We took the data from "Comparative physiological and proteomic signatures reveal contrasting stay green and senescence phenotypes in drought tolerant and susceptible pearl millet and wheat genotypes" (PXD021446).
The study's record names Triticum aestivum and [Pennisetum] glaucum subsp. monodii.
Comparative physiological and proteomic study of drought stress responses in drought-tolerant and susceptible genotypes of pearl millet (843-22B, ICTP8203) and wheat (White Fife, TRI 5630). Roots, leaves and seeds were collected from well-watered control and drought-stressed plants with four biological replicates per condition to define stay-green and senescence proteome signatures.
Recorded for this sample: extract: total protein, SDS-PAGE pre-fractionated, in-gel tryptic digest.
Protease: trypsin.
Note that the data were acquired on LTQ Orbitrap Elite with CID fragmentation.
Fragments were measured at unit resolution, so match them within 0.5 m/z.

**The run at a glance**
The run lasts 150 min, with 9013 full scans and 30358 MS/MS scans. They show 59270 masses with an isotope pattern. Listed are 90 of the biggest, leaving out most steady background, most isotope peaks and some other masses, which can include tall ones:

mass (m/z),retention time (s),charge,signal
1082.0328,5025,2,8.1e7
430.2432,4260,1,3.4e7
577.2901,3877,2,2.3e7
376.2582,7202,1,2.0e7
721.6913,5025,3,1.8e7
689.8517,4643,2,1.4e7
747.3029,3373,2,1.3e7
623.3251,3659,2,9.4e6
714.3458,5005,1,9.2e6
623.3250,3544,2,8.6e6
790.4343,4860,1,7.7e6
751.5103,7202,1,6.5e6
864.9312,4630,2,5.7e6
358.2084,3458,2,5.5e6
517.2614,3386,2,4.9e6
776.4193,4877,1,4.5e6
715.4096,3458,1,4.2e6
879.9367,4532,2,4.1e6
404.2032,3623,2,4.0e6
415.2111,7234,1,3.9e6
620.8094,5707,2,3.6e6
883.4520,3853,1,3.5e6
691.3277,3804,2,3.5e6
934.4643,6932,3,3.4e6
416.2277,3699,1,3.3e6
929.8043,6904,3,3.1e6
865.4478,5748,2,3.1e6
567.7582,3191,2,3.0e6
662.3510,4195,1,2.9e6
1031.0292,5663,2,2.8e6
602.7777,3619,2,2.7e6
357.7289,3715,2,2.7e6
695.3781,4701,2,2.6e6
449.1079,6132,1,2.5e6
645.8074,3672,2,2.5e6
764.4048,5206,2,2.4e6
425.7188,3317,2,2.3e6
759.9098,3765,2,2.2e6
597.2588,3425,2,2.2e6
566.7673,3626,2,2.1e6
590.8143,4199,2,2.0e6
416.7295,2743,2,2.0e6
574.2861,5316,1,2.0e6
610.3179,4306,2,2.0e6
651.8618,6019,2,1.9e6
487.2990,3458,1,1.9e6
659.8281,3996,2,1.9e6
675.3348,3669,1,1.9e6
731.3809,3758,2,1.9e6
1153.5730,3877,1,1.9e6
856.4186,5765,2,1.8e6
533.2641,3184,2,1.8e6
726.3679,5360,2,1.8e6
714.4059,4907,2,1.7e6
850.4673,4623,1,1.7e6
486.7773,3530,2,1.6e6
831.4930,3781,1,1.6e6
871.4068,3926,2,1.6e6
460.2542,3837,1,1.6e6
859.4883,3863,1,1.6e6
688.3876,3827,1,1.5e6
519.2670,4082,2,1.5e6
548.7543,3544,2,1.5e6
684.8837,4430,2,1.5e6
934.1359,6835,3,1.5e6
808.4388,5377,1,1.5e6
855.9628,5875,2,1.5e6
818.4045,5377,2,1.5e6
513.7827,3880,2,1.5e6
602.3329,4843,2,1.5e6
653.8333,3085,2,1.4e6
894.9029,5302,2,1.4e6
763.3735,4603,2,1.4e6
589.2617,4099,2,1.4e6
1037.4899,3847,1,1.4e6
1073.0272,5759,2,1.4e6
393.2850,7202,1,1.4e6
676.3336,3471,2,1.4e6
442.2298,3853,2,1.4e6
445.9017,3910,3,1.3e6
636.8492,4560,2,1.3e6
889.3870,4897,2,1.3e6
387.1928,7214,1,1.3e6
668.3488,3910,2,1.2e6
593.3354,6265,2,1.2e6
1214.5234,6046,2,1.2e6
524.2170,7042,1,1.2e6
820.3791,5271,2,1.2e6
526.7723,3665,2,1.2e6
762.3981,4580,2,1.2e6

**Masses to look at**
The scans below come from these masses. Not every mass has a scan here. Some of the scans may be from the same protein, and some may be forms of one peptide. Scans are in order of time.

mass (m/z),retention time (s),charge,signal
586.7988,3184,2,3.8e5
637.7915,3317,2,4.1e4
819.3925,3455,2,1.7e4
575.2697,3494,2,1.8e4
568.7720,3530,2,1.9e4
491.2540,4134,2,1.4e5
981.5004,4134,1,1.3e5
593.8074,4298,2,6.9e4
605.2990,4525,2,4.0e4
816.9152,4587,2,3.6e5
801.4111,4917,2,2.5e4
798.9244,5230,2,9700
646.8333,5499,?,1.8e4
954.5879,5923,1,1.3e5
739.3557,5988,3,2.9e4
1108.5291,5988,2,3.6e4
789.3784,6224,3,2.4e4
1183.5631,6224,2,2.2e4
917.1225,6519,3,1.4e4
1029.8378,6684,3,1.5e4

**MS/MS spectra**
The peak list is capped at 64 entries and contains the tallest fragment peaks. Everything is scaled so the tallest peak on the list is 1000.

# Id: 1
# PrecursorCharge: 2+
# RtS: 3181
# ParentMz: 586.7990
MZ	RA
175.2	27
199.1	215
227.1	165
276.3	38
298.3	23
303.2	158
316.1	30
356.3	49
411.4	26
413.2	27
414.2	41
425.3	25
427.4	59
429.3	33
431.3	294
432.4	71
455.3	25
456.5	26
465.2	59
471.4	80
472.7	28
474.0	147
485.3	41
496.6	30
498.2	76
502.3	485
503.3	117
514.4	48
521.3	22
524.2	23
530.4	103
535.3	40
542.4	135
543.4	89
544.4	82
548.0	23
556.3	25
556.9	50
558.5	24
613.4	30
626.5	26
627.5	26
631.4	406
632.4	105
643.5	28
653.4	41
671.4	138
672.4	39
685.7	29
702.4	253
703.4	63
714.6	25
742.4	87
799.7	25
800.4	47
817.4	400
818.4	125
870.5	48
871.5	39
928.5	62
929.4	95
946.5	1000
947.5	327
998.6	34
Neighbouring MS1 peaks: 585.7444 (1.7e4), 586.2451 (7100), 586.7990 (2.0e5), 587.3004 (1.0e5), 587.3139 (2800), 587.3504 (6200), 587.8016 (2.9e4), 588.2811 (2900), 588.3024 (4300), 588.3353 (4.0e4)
Sequence: LIEDAEAQQR
Conf.: secure, 99%
Assigned peaks: 175.2 is y1 | 199.1 is a2 | 303.2 is y2 | 356.3 is b3 | 413.2 is y3-H2O | 414.2 is y3-NH3 | 431.3 is y3 | 432.4 is y3 M+1 | 471.4 is b4 | 474.0 is y8(2+) | 485.3 is y4-NH3 | 502.3 is y4 | 503.3 is y4 M+1 | 514.4 is a5 | 524.2 is b5-H2O | 530.4 is y9(2+) | 542.4 is b5 | 613.4 is y5-H2O | 631.4 is y5 | 632.4 is y5 M+1 | 653.4 is b6-H2O | 671.4 is b6 | 672.4 is b6 M+1 | 702.4 is y6 | 703.4 is y6 M+1 | 742.4 is b7 | 800.4 is y7-NH3 | 817.4 is y7 | 818.4 is y7 M+1 | 870.5 is b8 | 928.5 is y8-H2O | 929.4 is y8-NH3 | 946.5 is y8 | 947.5 is y8 M+1 | 998.6 is b9

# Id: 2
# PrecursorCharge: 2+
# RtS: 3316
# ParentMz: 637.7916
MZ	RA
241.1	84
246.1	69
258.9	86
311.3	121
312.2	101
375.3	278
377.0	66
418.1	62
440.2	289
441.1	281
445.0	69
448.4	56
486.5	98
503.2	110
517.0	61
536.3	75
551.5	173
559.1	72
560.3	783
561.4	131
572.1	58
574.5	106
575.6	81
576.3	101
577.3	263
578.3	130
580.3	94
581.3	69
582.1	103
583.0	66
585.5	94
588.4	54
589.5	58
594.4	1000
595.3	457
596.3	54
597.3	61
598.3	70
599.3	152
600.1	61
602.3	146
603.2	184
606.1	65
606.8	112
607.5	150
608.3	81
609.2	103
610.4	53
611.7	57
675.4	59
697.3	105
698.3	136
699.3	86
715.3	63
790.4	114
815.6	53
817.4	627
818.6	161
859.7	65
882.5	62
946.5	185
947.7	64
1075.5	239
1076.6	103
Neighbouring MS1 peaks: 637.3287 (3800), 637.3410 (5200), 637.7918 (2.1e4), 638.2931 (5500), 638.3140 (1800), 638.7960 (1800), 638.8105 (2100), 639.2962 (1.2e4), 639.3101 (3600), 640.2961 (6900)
Sequence: QAEEWAGQAER
Conf.: secure, 98%
Assigned peaks: 375.3 is y3 | 440.2 is b4-H2O | 503.2 is y4 | 560.3 is y5 | 561.4 is y5 M+1 | 697.3 is b6-H2O | 698.3 is b6-NH3 | 715.3 is b6 | 817.4 is y7 | 818.6 is y7 M+1 | 882.5 is b8-H2O | 946.5 is y8 | 1075.5 is y9 | 1076.6 is y9 M+1

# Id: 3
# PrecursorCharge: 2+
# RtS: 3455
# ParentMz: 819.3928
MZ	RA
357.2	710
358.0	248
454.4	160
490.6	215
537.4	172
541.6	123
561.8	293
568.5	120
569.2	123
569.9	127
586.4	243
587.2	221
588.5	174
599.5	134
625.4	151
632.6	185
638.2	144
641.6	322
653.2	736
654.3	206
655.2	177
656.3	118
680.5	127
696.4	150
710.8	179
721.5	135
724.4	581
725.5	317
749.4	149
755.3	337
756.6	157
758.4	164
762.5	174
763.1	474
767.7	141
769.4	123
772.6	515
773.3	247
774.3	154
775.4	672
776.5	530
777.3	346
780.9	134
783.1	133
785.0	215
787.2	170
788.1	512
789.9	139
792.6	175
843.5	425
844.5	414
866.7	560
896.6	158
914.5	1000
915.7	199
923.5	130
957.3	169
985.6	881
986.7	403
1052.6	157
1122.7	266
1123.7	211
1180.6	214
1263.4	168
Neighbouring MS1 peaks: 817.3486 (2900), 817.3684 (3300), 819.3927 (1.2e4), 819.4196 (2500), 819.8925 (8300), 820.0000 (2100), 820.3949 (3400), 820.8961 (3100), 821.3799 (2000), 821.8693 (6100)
Sequence: (ac)-ASEGEHAAAGEQTPLK
Conf.: secure, 99%
Assigned peaks: 357.2 is y3 | 358.0 is y3 M+1 | 586.4 is y5 | 625.4 is a6 | 653.2 is b6 | 654.3 is b6 M+1 | 696.4 is a7 | 724.4 is b7 | 725.5 is b7 M+1 | 763.1 is y15(2+) | 772.6 is y7 | 843.5 is y8 | 896.6 is y9-H2O | 914.5 is y9 | 915.7 is y9 M+1 | 923.5 is b10 | 985.6 is y10 | 986.7 is y10 M+1 | 1052.6 is b11 | 1122.7 is y11 | 1123.7 is y11 M+1 | 1180.6 is b12

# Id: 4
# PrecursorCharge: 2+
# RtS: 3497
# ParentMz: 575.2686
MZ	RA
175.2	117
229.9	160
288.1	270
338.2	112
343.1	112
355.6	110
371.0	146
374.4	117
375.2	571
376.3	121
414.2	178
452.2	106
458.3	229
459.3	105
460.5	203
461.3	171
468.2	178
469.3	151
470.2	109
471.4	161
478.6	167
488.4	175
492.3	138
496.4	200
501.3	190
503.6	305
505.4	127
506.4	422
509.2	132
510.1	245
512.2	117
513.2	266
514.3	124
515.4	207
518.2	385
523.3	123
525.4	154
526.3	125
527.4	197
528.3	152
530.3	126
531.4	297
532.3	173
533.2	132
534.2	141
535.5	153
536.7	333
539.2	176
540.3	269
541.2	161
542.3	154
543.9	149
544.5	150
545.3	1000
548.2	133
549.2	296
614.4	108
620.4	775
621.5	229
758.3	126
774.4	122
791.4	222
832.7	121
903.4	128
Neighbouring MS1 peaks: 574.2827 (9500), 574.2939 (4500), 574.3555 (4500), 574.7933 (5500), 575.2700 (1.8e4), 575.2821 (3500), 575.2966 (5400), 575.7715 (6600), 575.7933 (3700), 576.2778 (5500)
Sequence: DNEK(carb)NMSLR
Conf.: probable, 90%
Assigned peaks: 175.2 is y1 | 229.9 is b2 | 288.1 is y2 | 375.2 is y3 | 376.3 is y3 M+1 | 506.4 is y4 | 512.2 is b4-H2O | 513.2 is b4-NH3 | 514.3 is b4-NH3 M+1 | 518.2 is y8(2+) | 530.3 is b4 | 620.4 is y5 | 621.5 is y5 M+1 | 758.3 is b6-NH3 | 791.4 is y6 | 903.4 is y7-NH3

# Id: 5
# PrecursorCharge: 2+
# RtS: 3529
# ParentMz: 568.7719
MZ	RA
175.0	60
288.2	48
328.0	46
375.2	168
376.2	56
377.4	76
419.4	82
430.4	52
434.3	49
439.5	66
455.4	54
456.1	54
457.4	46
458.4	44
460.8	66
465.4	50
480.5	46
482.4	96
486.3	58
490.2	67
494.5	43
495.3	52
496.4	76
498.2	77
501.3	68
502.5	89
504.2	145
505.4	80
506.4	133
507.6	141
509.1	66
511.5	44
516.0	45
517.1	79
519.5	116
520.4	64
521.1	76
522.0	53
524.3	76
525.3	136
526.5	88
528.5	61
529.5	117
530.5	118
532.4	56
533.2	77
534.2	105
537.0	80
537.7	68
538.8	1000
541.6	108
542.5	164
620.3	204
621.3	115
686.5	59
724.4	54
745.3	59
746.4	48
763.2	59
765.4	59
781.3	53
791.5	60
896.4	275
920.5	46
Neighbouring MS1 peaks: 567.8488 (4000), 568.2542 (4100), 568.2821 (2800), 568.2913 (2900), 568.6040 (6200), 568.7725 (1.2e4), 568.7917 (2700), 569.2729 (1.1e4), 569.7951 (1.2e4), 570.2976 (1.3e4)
Sequence: DTEK(carb)NMSLR
Conf.: uncertain, 40%
Assigned peaks: 175.0 is y1 | 288.2 is y2 | 328.0 is b3-H2O | 375.2 is y3 | 376.2 is y3 M+1 | 506.4 is y4 | 517.1 is b4 | 620.3 is y5 | 745.3 is b6-NH3 | 791.5 is y6 | 920.5 is y7

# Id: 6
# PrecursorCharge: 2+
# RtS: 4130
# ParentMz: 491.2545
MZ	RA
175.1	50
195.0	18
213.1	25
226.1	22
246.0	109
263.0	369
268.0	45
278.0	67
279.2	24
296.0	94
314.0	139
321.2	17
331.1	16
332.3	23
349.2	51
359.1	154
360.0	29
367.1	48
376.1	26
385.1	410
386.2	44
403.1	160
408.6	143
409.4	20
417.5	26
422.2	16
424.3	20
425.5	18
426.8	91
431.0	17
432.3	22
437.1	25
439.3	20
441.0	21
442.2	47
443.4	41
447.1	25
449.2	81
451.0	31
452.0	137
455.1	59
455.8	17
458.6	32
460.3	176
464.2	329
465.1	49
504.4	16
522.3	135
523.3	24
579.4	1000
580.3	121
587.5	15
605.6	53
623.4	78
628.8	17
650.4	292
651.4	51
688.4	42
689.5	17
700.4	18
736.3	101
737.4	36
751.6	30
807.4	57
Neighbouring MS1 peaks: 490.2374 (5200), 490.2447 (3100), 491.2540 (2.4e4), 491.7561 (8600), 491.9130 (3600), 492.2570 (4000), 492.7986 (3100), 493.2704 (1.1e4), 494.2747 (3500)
Sequence: (ac)-STTAGYLAR
Conf.: secure, 99%
Assigned peaks: 175.1 is y1 | 213.1 is b2-H2O | 246.0 is y2 | 314.0 is b3-H2O | 332.3 is b3 | 359.1 is y3 | 360.0 is y3 M+1 | 385.1 is b4-H2O | 386.2 is b4-H2O M+1 | 403.1 is b4 | 426.8 is y8(2+) | 442.2 is b5-H2O | 460.3 is b5 | 522.3 is y4 | 523.3 is y4 M+1 | 579.4 is y5 | 580.3 is y5 M+1 | 650.4 is y6 | 651.4 is y6 M+1 | 736.3 is b7 | 737.4 is b7 M+1 | 807.4 is b8

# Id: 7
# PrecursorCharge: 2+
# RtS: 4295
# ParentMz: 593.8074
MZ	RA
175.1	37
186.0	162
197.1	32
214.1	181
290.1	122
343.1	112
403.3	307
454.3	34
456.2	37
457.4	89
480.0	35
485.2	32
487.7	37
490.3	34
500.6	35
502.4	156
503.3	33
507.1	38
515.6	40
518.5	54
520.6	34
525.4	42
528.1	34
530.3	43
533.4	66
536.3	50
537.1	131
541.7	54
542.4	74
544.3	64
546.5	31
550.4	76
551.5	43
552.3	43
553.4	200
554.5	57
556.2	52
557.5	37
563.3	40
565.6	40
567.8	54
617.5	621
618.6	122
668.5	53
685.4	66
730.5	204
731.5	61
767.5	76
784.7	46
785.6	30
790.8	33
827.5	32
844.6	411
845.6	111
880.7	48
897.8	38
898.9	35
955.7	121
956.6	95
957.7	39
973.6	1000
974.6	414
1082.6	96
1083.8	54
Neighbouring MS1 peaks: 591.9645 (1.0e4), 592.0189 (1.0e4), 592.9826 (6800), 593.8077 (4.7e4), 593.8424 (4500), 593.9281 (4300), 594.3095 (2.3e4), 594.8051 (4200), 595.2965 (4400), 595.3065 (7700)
Sequence: NVENLDVIDR
Conf.: secure, 99%
Assigned peaks: 175.1 is y1 | 197.1 is b2-NH3 | 214.1 is b2 | 290.1 is y2 | 343.1 is b3 | 403.3 is y3 | 457.4 is b4 | 502.4 is y4 | 503.3 is y4 M+1 | 537.1 is y9(2+) | 542.4 is a5 | 553.4 is b5-NH3 | 554.5 is b5-NH3 M+1 | 617.5 is y5 | 618.6 is y5 M+1 | 685.4 is b6 | 730.5 is y6 | 731.5 is y6 M+1 | 767.5 is b7-NH3 | 827.5 is y7-NH3 | 844.6 is y7 | 845.6 is y7 M+1 | 973.6 is y8 | 974.6 is y8 M+1

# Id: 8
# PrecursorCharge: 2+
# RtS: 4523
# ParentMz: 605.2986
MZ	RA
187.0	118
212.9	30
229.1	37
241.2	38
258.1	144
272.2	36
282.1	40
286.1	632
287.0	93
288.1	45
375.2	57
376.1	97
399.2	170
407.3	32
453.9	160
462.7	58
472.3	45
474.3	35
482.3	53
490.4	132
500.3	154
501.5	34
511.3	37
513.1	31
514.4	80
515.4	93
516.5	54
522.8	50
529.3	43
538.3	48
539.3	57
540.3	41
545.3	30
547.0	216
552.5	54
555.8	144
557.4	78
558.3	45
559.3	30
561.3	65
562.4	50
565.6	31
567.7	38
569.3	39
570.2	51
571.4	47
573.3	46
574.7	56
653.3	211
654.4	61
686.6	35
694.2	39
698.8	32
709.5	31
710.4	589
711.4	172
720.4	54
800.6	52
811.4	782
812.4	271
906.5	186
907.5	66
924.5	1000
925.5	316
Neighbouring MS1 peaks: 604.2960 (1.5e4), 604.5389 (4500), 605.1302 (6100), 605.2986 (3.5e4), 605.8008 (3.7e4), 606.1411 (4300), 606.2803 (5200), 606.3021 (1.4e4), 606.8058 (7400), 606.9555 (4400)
Sequence: VWLTGYDEAR
Conf.: secure, 99%
Assigned peaks: 258.1 is a2 | 286.1 is b2 | 375.2 is y3 | 399.2 is b3 | 453.9 is y8-H2O(2+) | 482.3 is b4-H2O | 490.4 is y4 | 500.3 is b4 | 501.5 is b4 M+1 | 539.3 is b5-H2O | 547.0 is y9-H2O(2+) | 555.8 is y9(2+) | 557.4 is b5 | 653.3 is y5 | 654.4 is y5 M+1 | 710.4 is y6 | 711.4 is y6 M+1 | 720.4 is b6 | 811.4 is y7 | 812.4 is y7 M+1 | 906.5 is y8-H2O | 924.5 is y8 | 925.5 is y8 M+1

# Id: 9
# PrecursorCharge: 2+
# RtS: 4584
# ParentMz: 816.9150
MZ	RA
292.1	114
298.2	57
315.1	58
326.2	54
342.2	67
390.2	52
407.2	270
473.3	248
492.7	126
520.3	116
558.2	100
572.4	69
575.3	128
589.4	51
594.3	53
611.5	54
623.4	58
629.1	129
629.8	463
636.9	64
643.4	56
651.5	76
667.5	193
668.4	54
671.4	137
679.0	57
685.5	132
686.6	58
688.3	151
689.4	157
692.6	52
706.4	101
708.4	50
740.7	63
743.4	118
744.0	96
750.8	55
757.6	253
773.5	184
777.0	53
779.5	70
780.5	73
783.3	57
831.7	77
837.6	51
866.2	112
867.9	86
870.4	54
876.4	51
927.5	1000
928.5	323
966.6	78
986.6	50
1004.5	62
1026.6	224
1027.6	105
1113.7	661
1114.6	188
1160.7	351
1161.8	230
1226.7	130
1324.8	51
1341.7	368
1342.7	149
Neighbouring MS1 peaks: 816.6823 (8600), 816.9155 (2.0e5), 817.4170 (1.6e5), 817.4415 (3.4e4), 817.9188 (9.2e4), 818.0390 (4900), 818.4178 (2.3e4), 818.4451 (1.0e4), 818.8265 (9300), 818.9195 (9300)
Sequence: YQDISVLGQRPVEE
Conf.: secure, 98%
Assigned peaks: 292.1 is b2 | 390.2 is b3-NH3 | 407.2 is b3 | 473.3 is y4 | 520.3 is b4 | 589.4 is b5-H2O | 629.8 is b11(2+) | 671.4 is y12(2+) | 688.3 is b6-H2O | 689.4 is b6-NH3 | 706.4 is b6 | 743.4 is b13(2+) | 757.6 is y6 | 876.4 is b8 | 927.5 is y8 | 928.5 is y8 M+1 | 986.6 is b9-H2O | 1004.5 is b9 | 1026.6 is y9 | 1027.6 is y9 M+1 | 1113.7 is y10 | 1114.6 is y10 M+1 | 1160.7 is b10 | 1161.8 is b10 M+1 | 1226.7 is y11 | 1324.8 is y12-NH3 | 1341.7 is y12 | 1342.7 is y12 M+1

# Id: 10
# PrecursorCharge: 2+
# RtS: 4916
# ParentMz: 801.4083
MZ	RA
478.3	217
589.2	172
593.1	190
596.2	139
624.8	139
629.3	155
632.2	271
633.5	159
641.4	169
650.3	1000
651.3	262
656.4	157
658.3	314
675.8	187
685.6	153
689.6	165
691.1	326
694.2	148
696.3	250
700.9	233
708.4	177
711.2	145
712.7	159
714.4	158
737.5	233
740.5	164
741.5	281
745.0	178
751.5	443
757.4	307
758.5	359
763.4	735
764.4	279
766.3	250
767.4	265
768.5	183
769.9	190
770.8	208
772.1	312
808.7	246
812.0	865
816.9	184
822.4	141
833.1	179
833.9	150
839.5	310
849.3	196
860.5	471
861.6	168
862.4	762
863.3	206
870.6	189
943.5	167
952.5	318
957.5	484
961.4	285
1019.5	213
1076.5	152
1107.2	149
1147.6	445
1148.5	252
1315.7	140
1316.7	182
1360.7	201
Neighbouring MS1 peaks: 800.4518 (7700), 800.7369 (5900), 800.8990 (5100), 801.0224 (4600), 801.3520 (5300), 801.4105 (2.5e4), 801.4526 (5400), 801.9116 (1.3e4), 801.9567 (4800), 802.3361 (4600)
Sequence: IQNVADVVLGDSSER
Conf.: secure, 99%
Assigned peaks: 478.3 is y4 | 641.4 is b6 | 650.3 is y6 | 651.3 is y6 M+1 | 740.5 is b7 | 745.0 is y14(2+) | 763.4 is y7 | 764.4 is y7 M+1 | 822.4 is b8-NH3 | 839.5 is b8 | 862.4 is y8 | 863.3 is y8 M+1 | 943.5 is y9-H2O | 952.5 is b9 | 961.4 is y9 | 1076.5 is y10 | 1147.6 is y11 | 1148.5 is y11 M+1 | 1360.7 is y13

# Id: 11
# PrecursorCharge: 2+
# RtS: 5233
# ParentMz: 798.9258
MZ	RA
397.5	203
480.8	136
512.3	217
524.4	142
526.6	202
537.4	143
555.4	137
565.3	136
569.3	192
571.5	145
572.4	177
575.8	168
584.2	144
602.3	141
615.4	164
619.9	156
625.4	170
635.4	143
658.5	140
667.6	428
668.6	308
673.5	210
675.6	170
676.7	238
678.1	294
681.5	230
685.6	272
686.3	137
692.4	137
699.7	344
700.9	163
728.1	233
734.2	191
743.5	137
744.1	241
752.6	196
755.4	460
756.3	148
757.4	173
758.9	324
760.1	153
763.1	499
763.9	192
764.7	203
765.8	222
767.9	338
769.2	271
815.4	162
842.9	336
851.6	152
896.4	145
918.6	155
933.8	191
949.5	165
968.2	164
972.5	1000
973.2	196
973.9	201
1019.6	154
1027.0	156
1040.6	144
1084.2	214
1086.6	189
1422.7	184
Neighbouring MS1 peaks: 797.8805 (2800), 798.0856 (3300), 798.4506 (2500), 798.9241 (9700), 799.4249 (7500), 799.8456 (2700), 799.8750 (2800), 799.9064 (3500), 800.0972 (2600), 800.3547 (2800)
Sequence: LLAVDIPMATGPDQR
Conf.: secure, 98%
Assigned peaks: 397.5 is b4 | 512.3 is b5 | 572.4 is y5 | 625.4 is b6 | 673.5 is y6 | 972.5 is y9 | 1422.7 is b14

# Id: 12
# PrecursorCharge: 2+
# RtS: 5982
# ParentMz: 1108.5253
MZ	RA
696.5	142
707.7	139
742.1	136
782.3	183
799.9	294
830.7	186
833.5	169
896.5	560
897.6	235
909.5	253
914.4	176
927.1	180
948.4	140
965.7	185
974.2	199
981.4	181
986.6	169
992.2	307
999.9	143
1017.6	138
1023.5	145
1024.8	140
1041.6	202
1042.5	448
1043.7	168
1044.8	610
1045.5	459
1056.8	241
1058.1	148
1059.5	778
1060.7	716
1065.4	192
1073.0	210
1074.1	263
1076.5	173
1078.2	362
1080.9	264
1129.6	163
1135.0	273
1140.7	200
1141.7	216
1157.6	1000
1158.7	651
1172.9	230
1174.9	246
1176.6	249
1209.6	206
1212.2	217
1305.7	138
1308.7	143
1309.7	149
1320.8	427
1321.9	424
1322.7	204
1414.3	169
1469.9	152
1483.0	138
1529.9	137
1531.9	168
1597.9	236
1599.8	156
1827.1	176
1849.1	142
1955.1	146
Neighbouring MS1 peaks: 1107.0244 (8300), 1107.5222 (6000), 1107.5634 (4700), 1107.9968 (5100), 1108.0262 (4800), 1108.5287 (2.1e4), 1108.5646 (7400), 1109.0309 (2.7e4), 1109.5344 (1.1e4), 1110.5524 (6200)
Sequence: NPPPPEGIEIIYNYGK(carb)EDQ
Conf.: uncertain, 40%
Assigned peaks: 782.3 is y6 | 896.5 is y7 | 897.6 is y7 M+1 | 1041.6 is y8-H2O | 1044.8 is b10 | 1059.5 is y8 | 1140.7 is b11-NH3 | 1157.6 is b11 | 1158.7 is b11 M+1 | 1320.8 is b12 | 1321.9 is b12 M+1 | 1597.9 is b14 | 1955.1 is b17

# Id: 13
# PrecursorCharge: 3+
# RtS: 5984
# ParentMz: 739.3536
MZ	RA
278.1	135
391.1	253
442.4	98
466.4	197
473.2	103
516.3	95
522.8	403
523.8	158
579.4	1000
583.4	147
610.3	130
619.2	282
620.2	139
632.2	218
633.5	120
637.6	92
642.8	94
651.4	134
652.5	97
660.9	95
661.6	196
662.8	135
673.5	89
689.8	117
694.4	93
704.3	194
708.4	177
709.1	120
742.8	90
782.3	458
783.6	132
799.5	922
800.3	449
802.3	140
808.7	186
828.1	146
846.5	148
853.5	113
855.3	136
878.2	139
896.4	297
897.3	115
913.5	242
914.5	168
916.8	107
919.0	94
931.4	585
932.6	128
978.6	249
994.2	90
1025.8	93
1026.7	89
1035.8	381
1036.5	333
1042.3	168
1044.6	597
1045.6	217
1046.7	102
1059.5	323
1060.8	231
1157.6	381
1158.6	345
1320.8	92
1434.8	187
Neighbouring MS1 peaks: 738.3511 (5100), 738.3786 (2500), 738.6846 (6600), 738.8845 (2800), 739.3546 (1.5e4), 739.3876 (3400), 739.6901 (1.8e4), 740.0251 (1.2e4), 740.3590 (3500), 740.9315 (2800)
Sequence: NPPPPEGIEIIYNYGK(carb)EDQ
Conf.: probable, 90%
Assigned peaks: 391.1 is y3 | 466.4 is b9(2+) | 522.8 is b10(2+) | 579.4 is b11(2+) | 619.2 is y5 | 620.2 is y5 M+1 | 632.2 is b6 | 660.9 is b12(2+) | 782.3 is y6 | 799.5 is b14(2+) | 802.3 is b8 | 828.1 is b15(2+) | 896.4 is y7 | 897.3 is y7 M+1 | 913.5 is b16(2+) | 931.4 is b9 | 932.6 is b9 M+1 | 994.2 is y17-H2O(2+) | 1035.8 is b18(2+) | 1044.6 is b10 | 1045.6 is b10 M+1 | 1059.5 is y8 | 1157.6 is b11 | 1158.6 is b11 M+1 | 1320.8 is b12 | 1434.8 is b13

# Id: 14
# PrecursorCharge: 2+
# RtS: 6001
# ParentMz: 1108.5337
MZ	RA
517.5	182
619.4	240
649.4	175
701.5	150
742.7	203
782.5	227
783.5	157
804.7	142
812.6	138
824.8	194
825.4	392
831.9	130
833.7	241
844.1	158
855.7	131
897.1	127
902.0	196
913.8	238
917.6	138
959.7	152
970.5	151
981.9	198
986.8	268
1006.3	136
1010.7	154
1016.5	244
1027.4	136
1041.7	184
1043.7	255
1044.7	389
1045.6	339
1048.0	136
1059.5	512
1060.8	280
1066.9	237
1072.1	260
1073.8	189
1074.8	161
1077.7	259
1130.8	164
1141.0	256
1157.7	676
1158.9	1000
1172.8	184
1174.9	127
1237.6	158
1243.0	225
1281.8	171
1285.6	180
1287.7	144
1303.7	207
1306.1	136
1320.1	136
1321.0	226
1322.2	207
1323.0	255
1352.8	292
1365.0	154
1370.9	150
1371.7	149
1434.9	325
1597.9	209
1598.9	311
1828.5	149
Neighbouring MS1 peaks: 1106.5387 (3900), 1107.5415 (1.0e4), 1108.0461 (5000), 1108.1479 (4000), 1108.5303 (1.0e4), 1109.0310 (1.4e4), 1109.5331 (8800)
Sequence: NPPPPEGIEIIYNYGK(carb)EDQ
Conf.: uncertain, 40%
Assigned peaks: 619.4 is y5 | 782.5 is y6 | 1044.7 is b10 | 1059.5 is y8 | 1157.7 is b11 | 1172.8 is y9 | 1285.6 is y10 | 1303.7 is b12-NH3 | 1434.9 is b13 | 1597.9 is b14

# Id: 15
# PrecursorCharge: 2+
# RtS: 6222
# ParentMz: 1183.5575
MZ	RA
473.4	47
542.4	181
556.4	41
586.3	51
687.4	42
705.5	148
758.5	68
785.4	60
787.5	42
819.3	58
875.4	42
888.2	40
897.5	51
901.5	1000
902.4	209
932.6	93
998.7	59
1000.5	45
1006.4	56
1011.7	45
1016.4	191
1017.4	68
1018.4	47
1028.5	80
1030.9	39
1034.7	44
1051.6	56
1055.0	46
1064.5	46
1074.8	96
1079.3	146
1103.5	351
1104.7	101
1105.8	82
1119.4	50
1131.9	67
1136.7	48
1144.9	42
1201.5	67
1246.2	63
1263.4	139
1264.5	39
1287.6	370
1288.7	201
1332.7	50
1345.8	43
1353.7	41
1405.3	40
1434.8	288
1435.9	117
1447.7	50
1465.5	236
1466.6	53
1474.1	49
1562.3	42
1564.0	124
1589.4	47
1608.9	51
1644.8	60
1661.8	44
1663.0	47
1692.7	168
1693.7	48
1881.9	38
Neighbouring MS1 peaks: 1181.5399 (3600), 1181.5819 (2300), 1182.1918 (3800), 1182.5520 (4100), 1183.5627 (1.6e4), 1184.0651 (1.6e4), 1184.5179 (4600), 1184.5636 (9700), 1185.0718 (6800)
Sequence: WSDADVEEFIASDPVYGPQLK
Conf.: probable, 90%
Assigned peaks: 542.4 is y5 | 687.4 is y6-H2O | 705.5 is y6 | 785.4 is b7-H2O | 787.5 is y7-NH3 | 901.5 is y8 | 902.4 is y8 M+1 | 932.6 is b8 | 1016.4 is y9 | 1017.4 is y9 M+1 | 1079.3 is b9 | 1103.5 is y10 | 1104.7 is y10 M+1 | 1263.4 is b11 | 1264.5 is b11 M+1 | 1287.6 is y12 | 1288.7 is y12 M+1 | 1332.7 is b12-H2O | 1434.8 is y13 | 1435.9 is y13 M+1 | 1447.7 is b13-H2O | 1465.5 is b13 | 1466.6 is b13 M+1 | 1564.0 is y14 | 1661.8 is b15 | 1692.7 is y15 | 1693.7 is y15 M+1 | 1881.9 is b17

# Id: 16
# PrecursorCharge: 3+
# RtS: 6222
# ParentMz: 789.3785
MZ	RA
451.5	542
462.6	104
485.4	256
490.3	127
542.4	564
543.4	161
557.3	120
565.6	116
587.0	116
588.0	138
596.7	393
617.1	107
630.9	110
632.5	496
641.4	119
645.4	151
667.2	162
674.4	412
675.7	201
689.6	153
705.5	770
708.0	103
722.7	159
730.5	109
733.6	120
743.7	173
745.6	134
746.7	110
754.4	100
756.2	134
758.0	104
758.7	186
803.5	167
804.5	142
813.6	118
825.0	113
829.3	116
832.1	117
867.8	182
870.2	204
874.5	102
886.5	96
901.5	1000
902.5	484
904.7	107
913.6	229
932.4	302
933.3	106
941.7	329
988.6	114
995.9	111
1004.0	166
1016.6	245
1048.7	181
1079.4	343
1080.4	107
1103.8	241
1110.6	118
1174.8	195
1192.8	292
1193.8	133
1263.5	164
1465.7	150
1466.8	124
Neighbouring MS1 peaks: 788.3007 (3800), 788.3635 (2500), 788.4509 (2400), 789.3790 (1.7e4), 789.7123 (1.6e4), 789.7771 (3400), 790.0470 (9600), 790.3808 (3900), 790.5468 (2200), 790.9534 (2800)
Same neutral mass as scan 15, in a different charge state and at about the same time. The peaks in common include that scan's b9, b11, b13, y5, y6, y8, y9 and y10.
Sequence: WSDADVEEFIASDPVYGPQLK
Conf.: secure, 99%
Assigned peaks: 451.5 is y8(2+) | 485.4 is y4 | 542.4 is y5 | 543.4 is y5 M+1 | 557.3 is b5-H2O | 588.0 is y11(2+) or b10-H2O(2+) | 596.7 is b10(2+) | 632.5 is b11(2+) | 674.4 is b6 | 675.7 is b12(2+) | 705.5 is y6 | 733.6 is b13(2+) | 803.5 is b7 | 901.5 is y8 | 902.5 is y8 M+1 | 932.4 is b8 | 933.3 is b8 M+1 | 941.7 is b17(2+) | 1016.6 is y9 | 1079.4 is b9 | 1080.4 is b9 M+1 | 1103.8 is y10 | 1110.6 is b20(2+) | 1174.8 is y11 | 1192.8 is b10 | 1193.8 is b10 M+1 | 1263.5 is b11 | 1465.7 is b13 | 1466.8 is b13 M+1

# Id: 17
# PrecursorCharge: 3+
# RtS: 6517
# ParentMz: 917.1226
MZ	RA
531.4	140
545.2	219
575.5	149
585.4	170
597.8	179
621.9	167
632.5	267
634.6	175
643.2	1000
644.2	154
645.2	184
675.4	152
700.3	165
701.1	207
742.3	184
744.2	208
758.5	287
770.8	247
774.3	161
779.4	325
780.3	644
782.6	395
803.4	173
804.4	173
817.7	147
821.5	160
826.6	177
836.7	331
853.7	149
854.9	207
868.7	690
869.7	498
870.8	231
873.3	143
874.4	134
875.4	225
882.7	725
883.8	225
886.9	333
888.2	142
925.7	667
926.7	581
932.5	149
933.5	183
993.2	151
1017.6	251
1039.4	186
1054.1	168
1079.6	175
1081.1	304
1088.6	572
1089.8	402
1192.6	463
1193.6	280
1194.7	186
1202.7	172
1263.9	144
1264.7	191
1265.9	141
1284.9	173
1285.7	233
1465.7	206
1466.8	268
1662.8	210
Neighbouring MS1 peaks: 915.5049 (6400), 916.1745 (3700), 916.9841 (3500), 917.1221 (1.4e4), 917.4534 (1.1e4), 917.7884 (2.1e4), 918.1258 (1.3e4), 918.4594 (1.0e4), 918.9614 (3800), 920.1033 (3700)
Relative to scan 16, this peptide measures about 383.23 Da heavier. The peaks in common include scan 16's b7, b8, b9, b10 and b13. Shifted by that mass: that scan's y4 to 868.7 (y7 here), y5 to 925.7 (y8 here), y6 to 1088.6 (y9 here), y8 to 1284.9 (y11 here).
Sequence: WSDADVEEFIASDPVYGPQLK(carb)ALR
Conf.: probable, 85%
Assigned peaks: 643.2 is y11(2+) or y5 | 744.2 is y13(2+) | 779.4 is y14(2+) | 803.4 is b7 | 868.7 is y7 | 869.7 is y7 M+1 | 925.7 is y8 | 932.5 is b8 | 1054.1 is b19(2+) | 1079.6 is b9 | 1088.6 is y9 | 1192.6 is b10 | 1193.6 is b10 M+1 | 1284.9 is y11 | 1465.7 is b13

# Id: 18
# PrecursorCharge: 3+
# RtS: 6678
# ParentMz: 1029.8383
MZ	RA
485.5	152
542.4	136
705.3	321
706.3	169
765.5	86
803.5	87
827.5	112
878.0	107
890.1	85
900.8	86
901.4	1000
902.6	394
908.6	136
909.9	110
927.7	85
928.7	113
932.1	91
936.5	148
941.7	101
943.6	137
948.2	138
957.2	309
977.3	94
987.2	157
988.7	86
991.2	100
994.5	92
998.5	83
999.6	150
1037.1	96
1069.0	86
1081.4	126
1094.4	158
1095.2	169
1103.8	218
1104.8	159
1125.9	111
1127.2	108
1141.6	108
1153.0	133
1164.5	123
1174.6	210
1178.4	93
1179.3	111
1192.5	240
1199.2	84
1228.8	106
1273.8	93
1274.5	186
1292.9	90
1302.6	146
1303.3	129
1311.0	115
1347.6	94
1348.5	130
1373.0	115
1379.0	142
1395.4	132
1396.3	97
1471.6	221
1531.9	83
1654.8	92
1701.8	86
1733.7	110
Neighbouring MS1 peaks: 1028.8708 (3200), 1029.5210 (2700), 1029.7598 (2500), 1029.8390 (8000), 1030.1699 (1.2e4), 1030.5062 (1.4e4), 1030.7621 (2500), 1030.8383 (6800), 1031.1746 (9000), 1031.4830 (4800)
Sequence: DQPLPK(carb)WSDADVEEFIASDPVYGPQLK
Conf.: outside chance, 35%
Assigned peaks: 485.5 is y4 | 542.4 is y5 | 705.3 is y6 | 706.3 is y6 M+1 | 827.5 is b14(2+) | 901.4 is y8 | 902.6 is y8 M+1 | 908.6 is b7 | 957.2 is b16(2+) | 998.5 is y9-H2O | 1094.4 is b19(2+) | 1103.8 is y10 | 1104.8 is y10 M+1 | 1164.5 is b10-NH3 | 1174.6 is y11 | 1192.5 is b21(2+) | 1273.8 is b22(2+) | 1471.6 is b26(2+)

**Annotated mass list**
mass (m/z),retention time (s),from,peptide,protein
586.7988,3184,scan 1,LIEDAEAQQR,NADH dehydrogenase [ubiquinone] 1 beta subcomplex subunit 9 (A0A1D6CQ74)
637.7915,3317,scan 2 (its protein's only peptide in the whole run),QAEEWAGQAER,Signal recognition particle receptor subunit beta (A0A9R1M5P2) (rests on one peptide)
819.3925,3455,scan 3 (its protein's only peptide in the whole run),(ac)-ASEGEHAAAGEQTPLK,MBD domain-containing protein (A0A3B6MXQ8) (rests on one peptide)
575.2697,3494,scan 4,DNEK(carb)NMSLR,AAA+ ATPase domain-containing protein (A0A0C4BKA8)
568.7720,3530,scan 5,DTEK(carb)NMSLR (only a guess),"a variant or close relative of AAA+ ATPase domain-containing protein (A0A0C4BKA8), if the peptide is right"
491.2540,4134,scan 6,(ac)-STTAGYLAR,NADH dehydrogenase [ubiquinone] 1 beta subcomplex subunit 9 (A0A1D6CQ74)
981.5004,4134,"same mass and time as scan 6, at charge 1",(ac)-STTAGYLAR,NADH dehydrogenase [ubiquinone] 1 beta subcomplex subunit 9 (A0A1D6CQ74)
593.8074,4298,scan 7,NVENLDVIDR,NADH dehydrogenase [ubiquinone] 1 beta subcomplex subunit 9 (A0A1D6CQ74)
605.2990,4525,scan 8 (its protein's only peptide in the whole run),VWLTGYDEAR,ATG3 (rests on one peptide)
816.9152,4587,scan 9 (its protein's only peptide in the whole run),YQDISVLGQRPVEE,Complex III subunit 9 (A0A9R1DQ00) (rests on one peptide)
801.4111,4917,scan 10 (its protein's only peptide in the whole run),IQNVADVVLGDSSER,ACT domain-containing protein (A0A3B6MQV6) (rests on one peptide)
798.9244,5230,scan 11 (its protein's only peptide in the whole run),LLAVDIPMATGPDQR,Uncharacterized protein (A0A9R1JZC0) (rests on one peptide)
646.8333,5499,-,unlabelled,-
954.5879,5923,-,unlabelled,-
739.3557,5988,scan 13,NPPPPEGIEIIYNYGK(carb)EDQ,NADH dehydrogenase [ubiquinone] 1 beta subcomplex subunit 9 (A0A1D6CQ74)
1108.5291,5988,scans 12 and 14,NPPPPEGIEIIYNYGK(carb)EDQ (only a guess),"NADH dehydrogenase [ubiquinone] 1 beta subcomplex subunit 9 (A0A1D6CQ74), if the peptide is right"
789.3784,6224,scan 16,WSDADVEEFIASDPVYGPQLK,Glycine zipper 2TM domain-containing protein (A0A1D6CTY7)
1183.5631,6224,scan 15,WSDADVEEFIASDPVYGPQLK,Glycine zipper 2TM domain-containing protein (A0A1D6CTY7)
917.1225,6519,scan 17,WSDADVEEFIASDPVYGPQLK(carb)ALR,Glycine zipper 2TM domain-containing protein (A0A1D6CTY7)
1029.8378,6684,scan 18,DQPLPK(carb)WSDADVEEFIASDPVYGPQLK (only a guess),"Glycine zipper 2TM domain-containing protein (A0A1D6CTY7), if the peptide is right"

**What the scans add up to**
- Scans 1, 6, 7 and 13: 4 peptides of NADH dehydrogenase [ubiquinone] 1 beta subcomplex subunit 9 (LOC123166843, A0A1D6CQ74, Triticum aestivum). These scans cover residues 2-10, 55-74 and 96-114 of its 114 residues. Scans 12 and 14 may belong here too.
- Scans 15, 16 and 17: 2 peptides of Glycine zipper 2TM domain-containing protein (LOC123165757, A0A1D6CTY7, Triticum aestivum). These scans cover residues 37-60 of its 141 residues. Scan 18 may belong here too.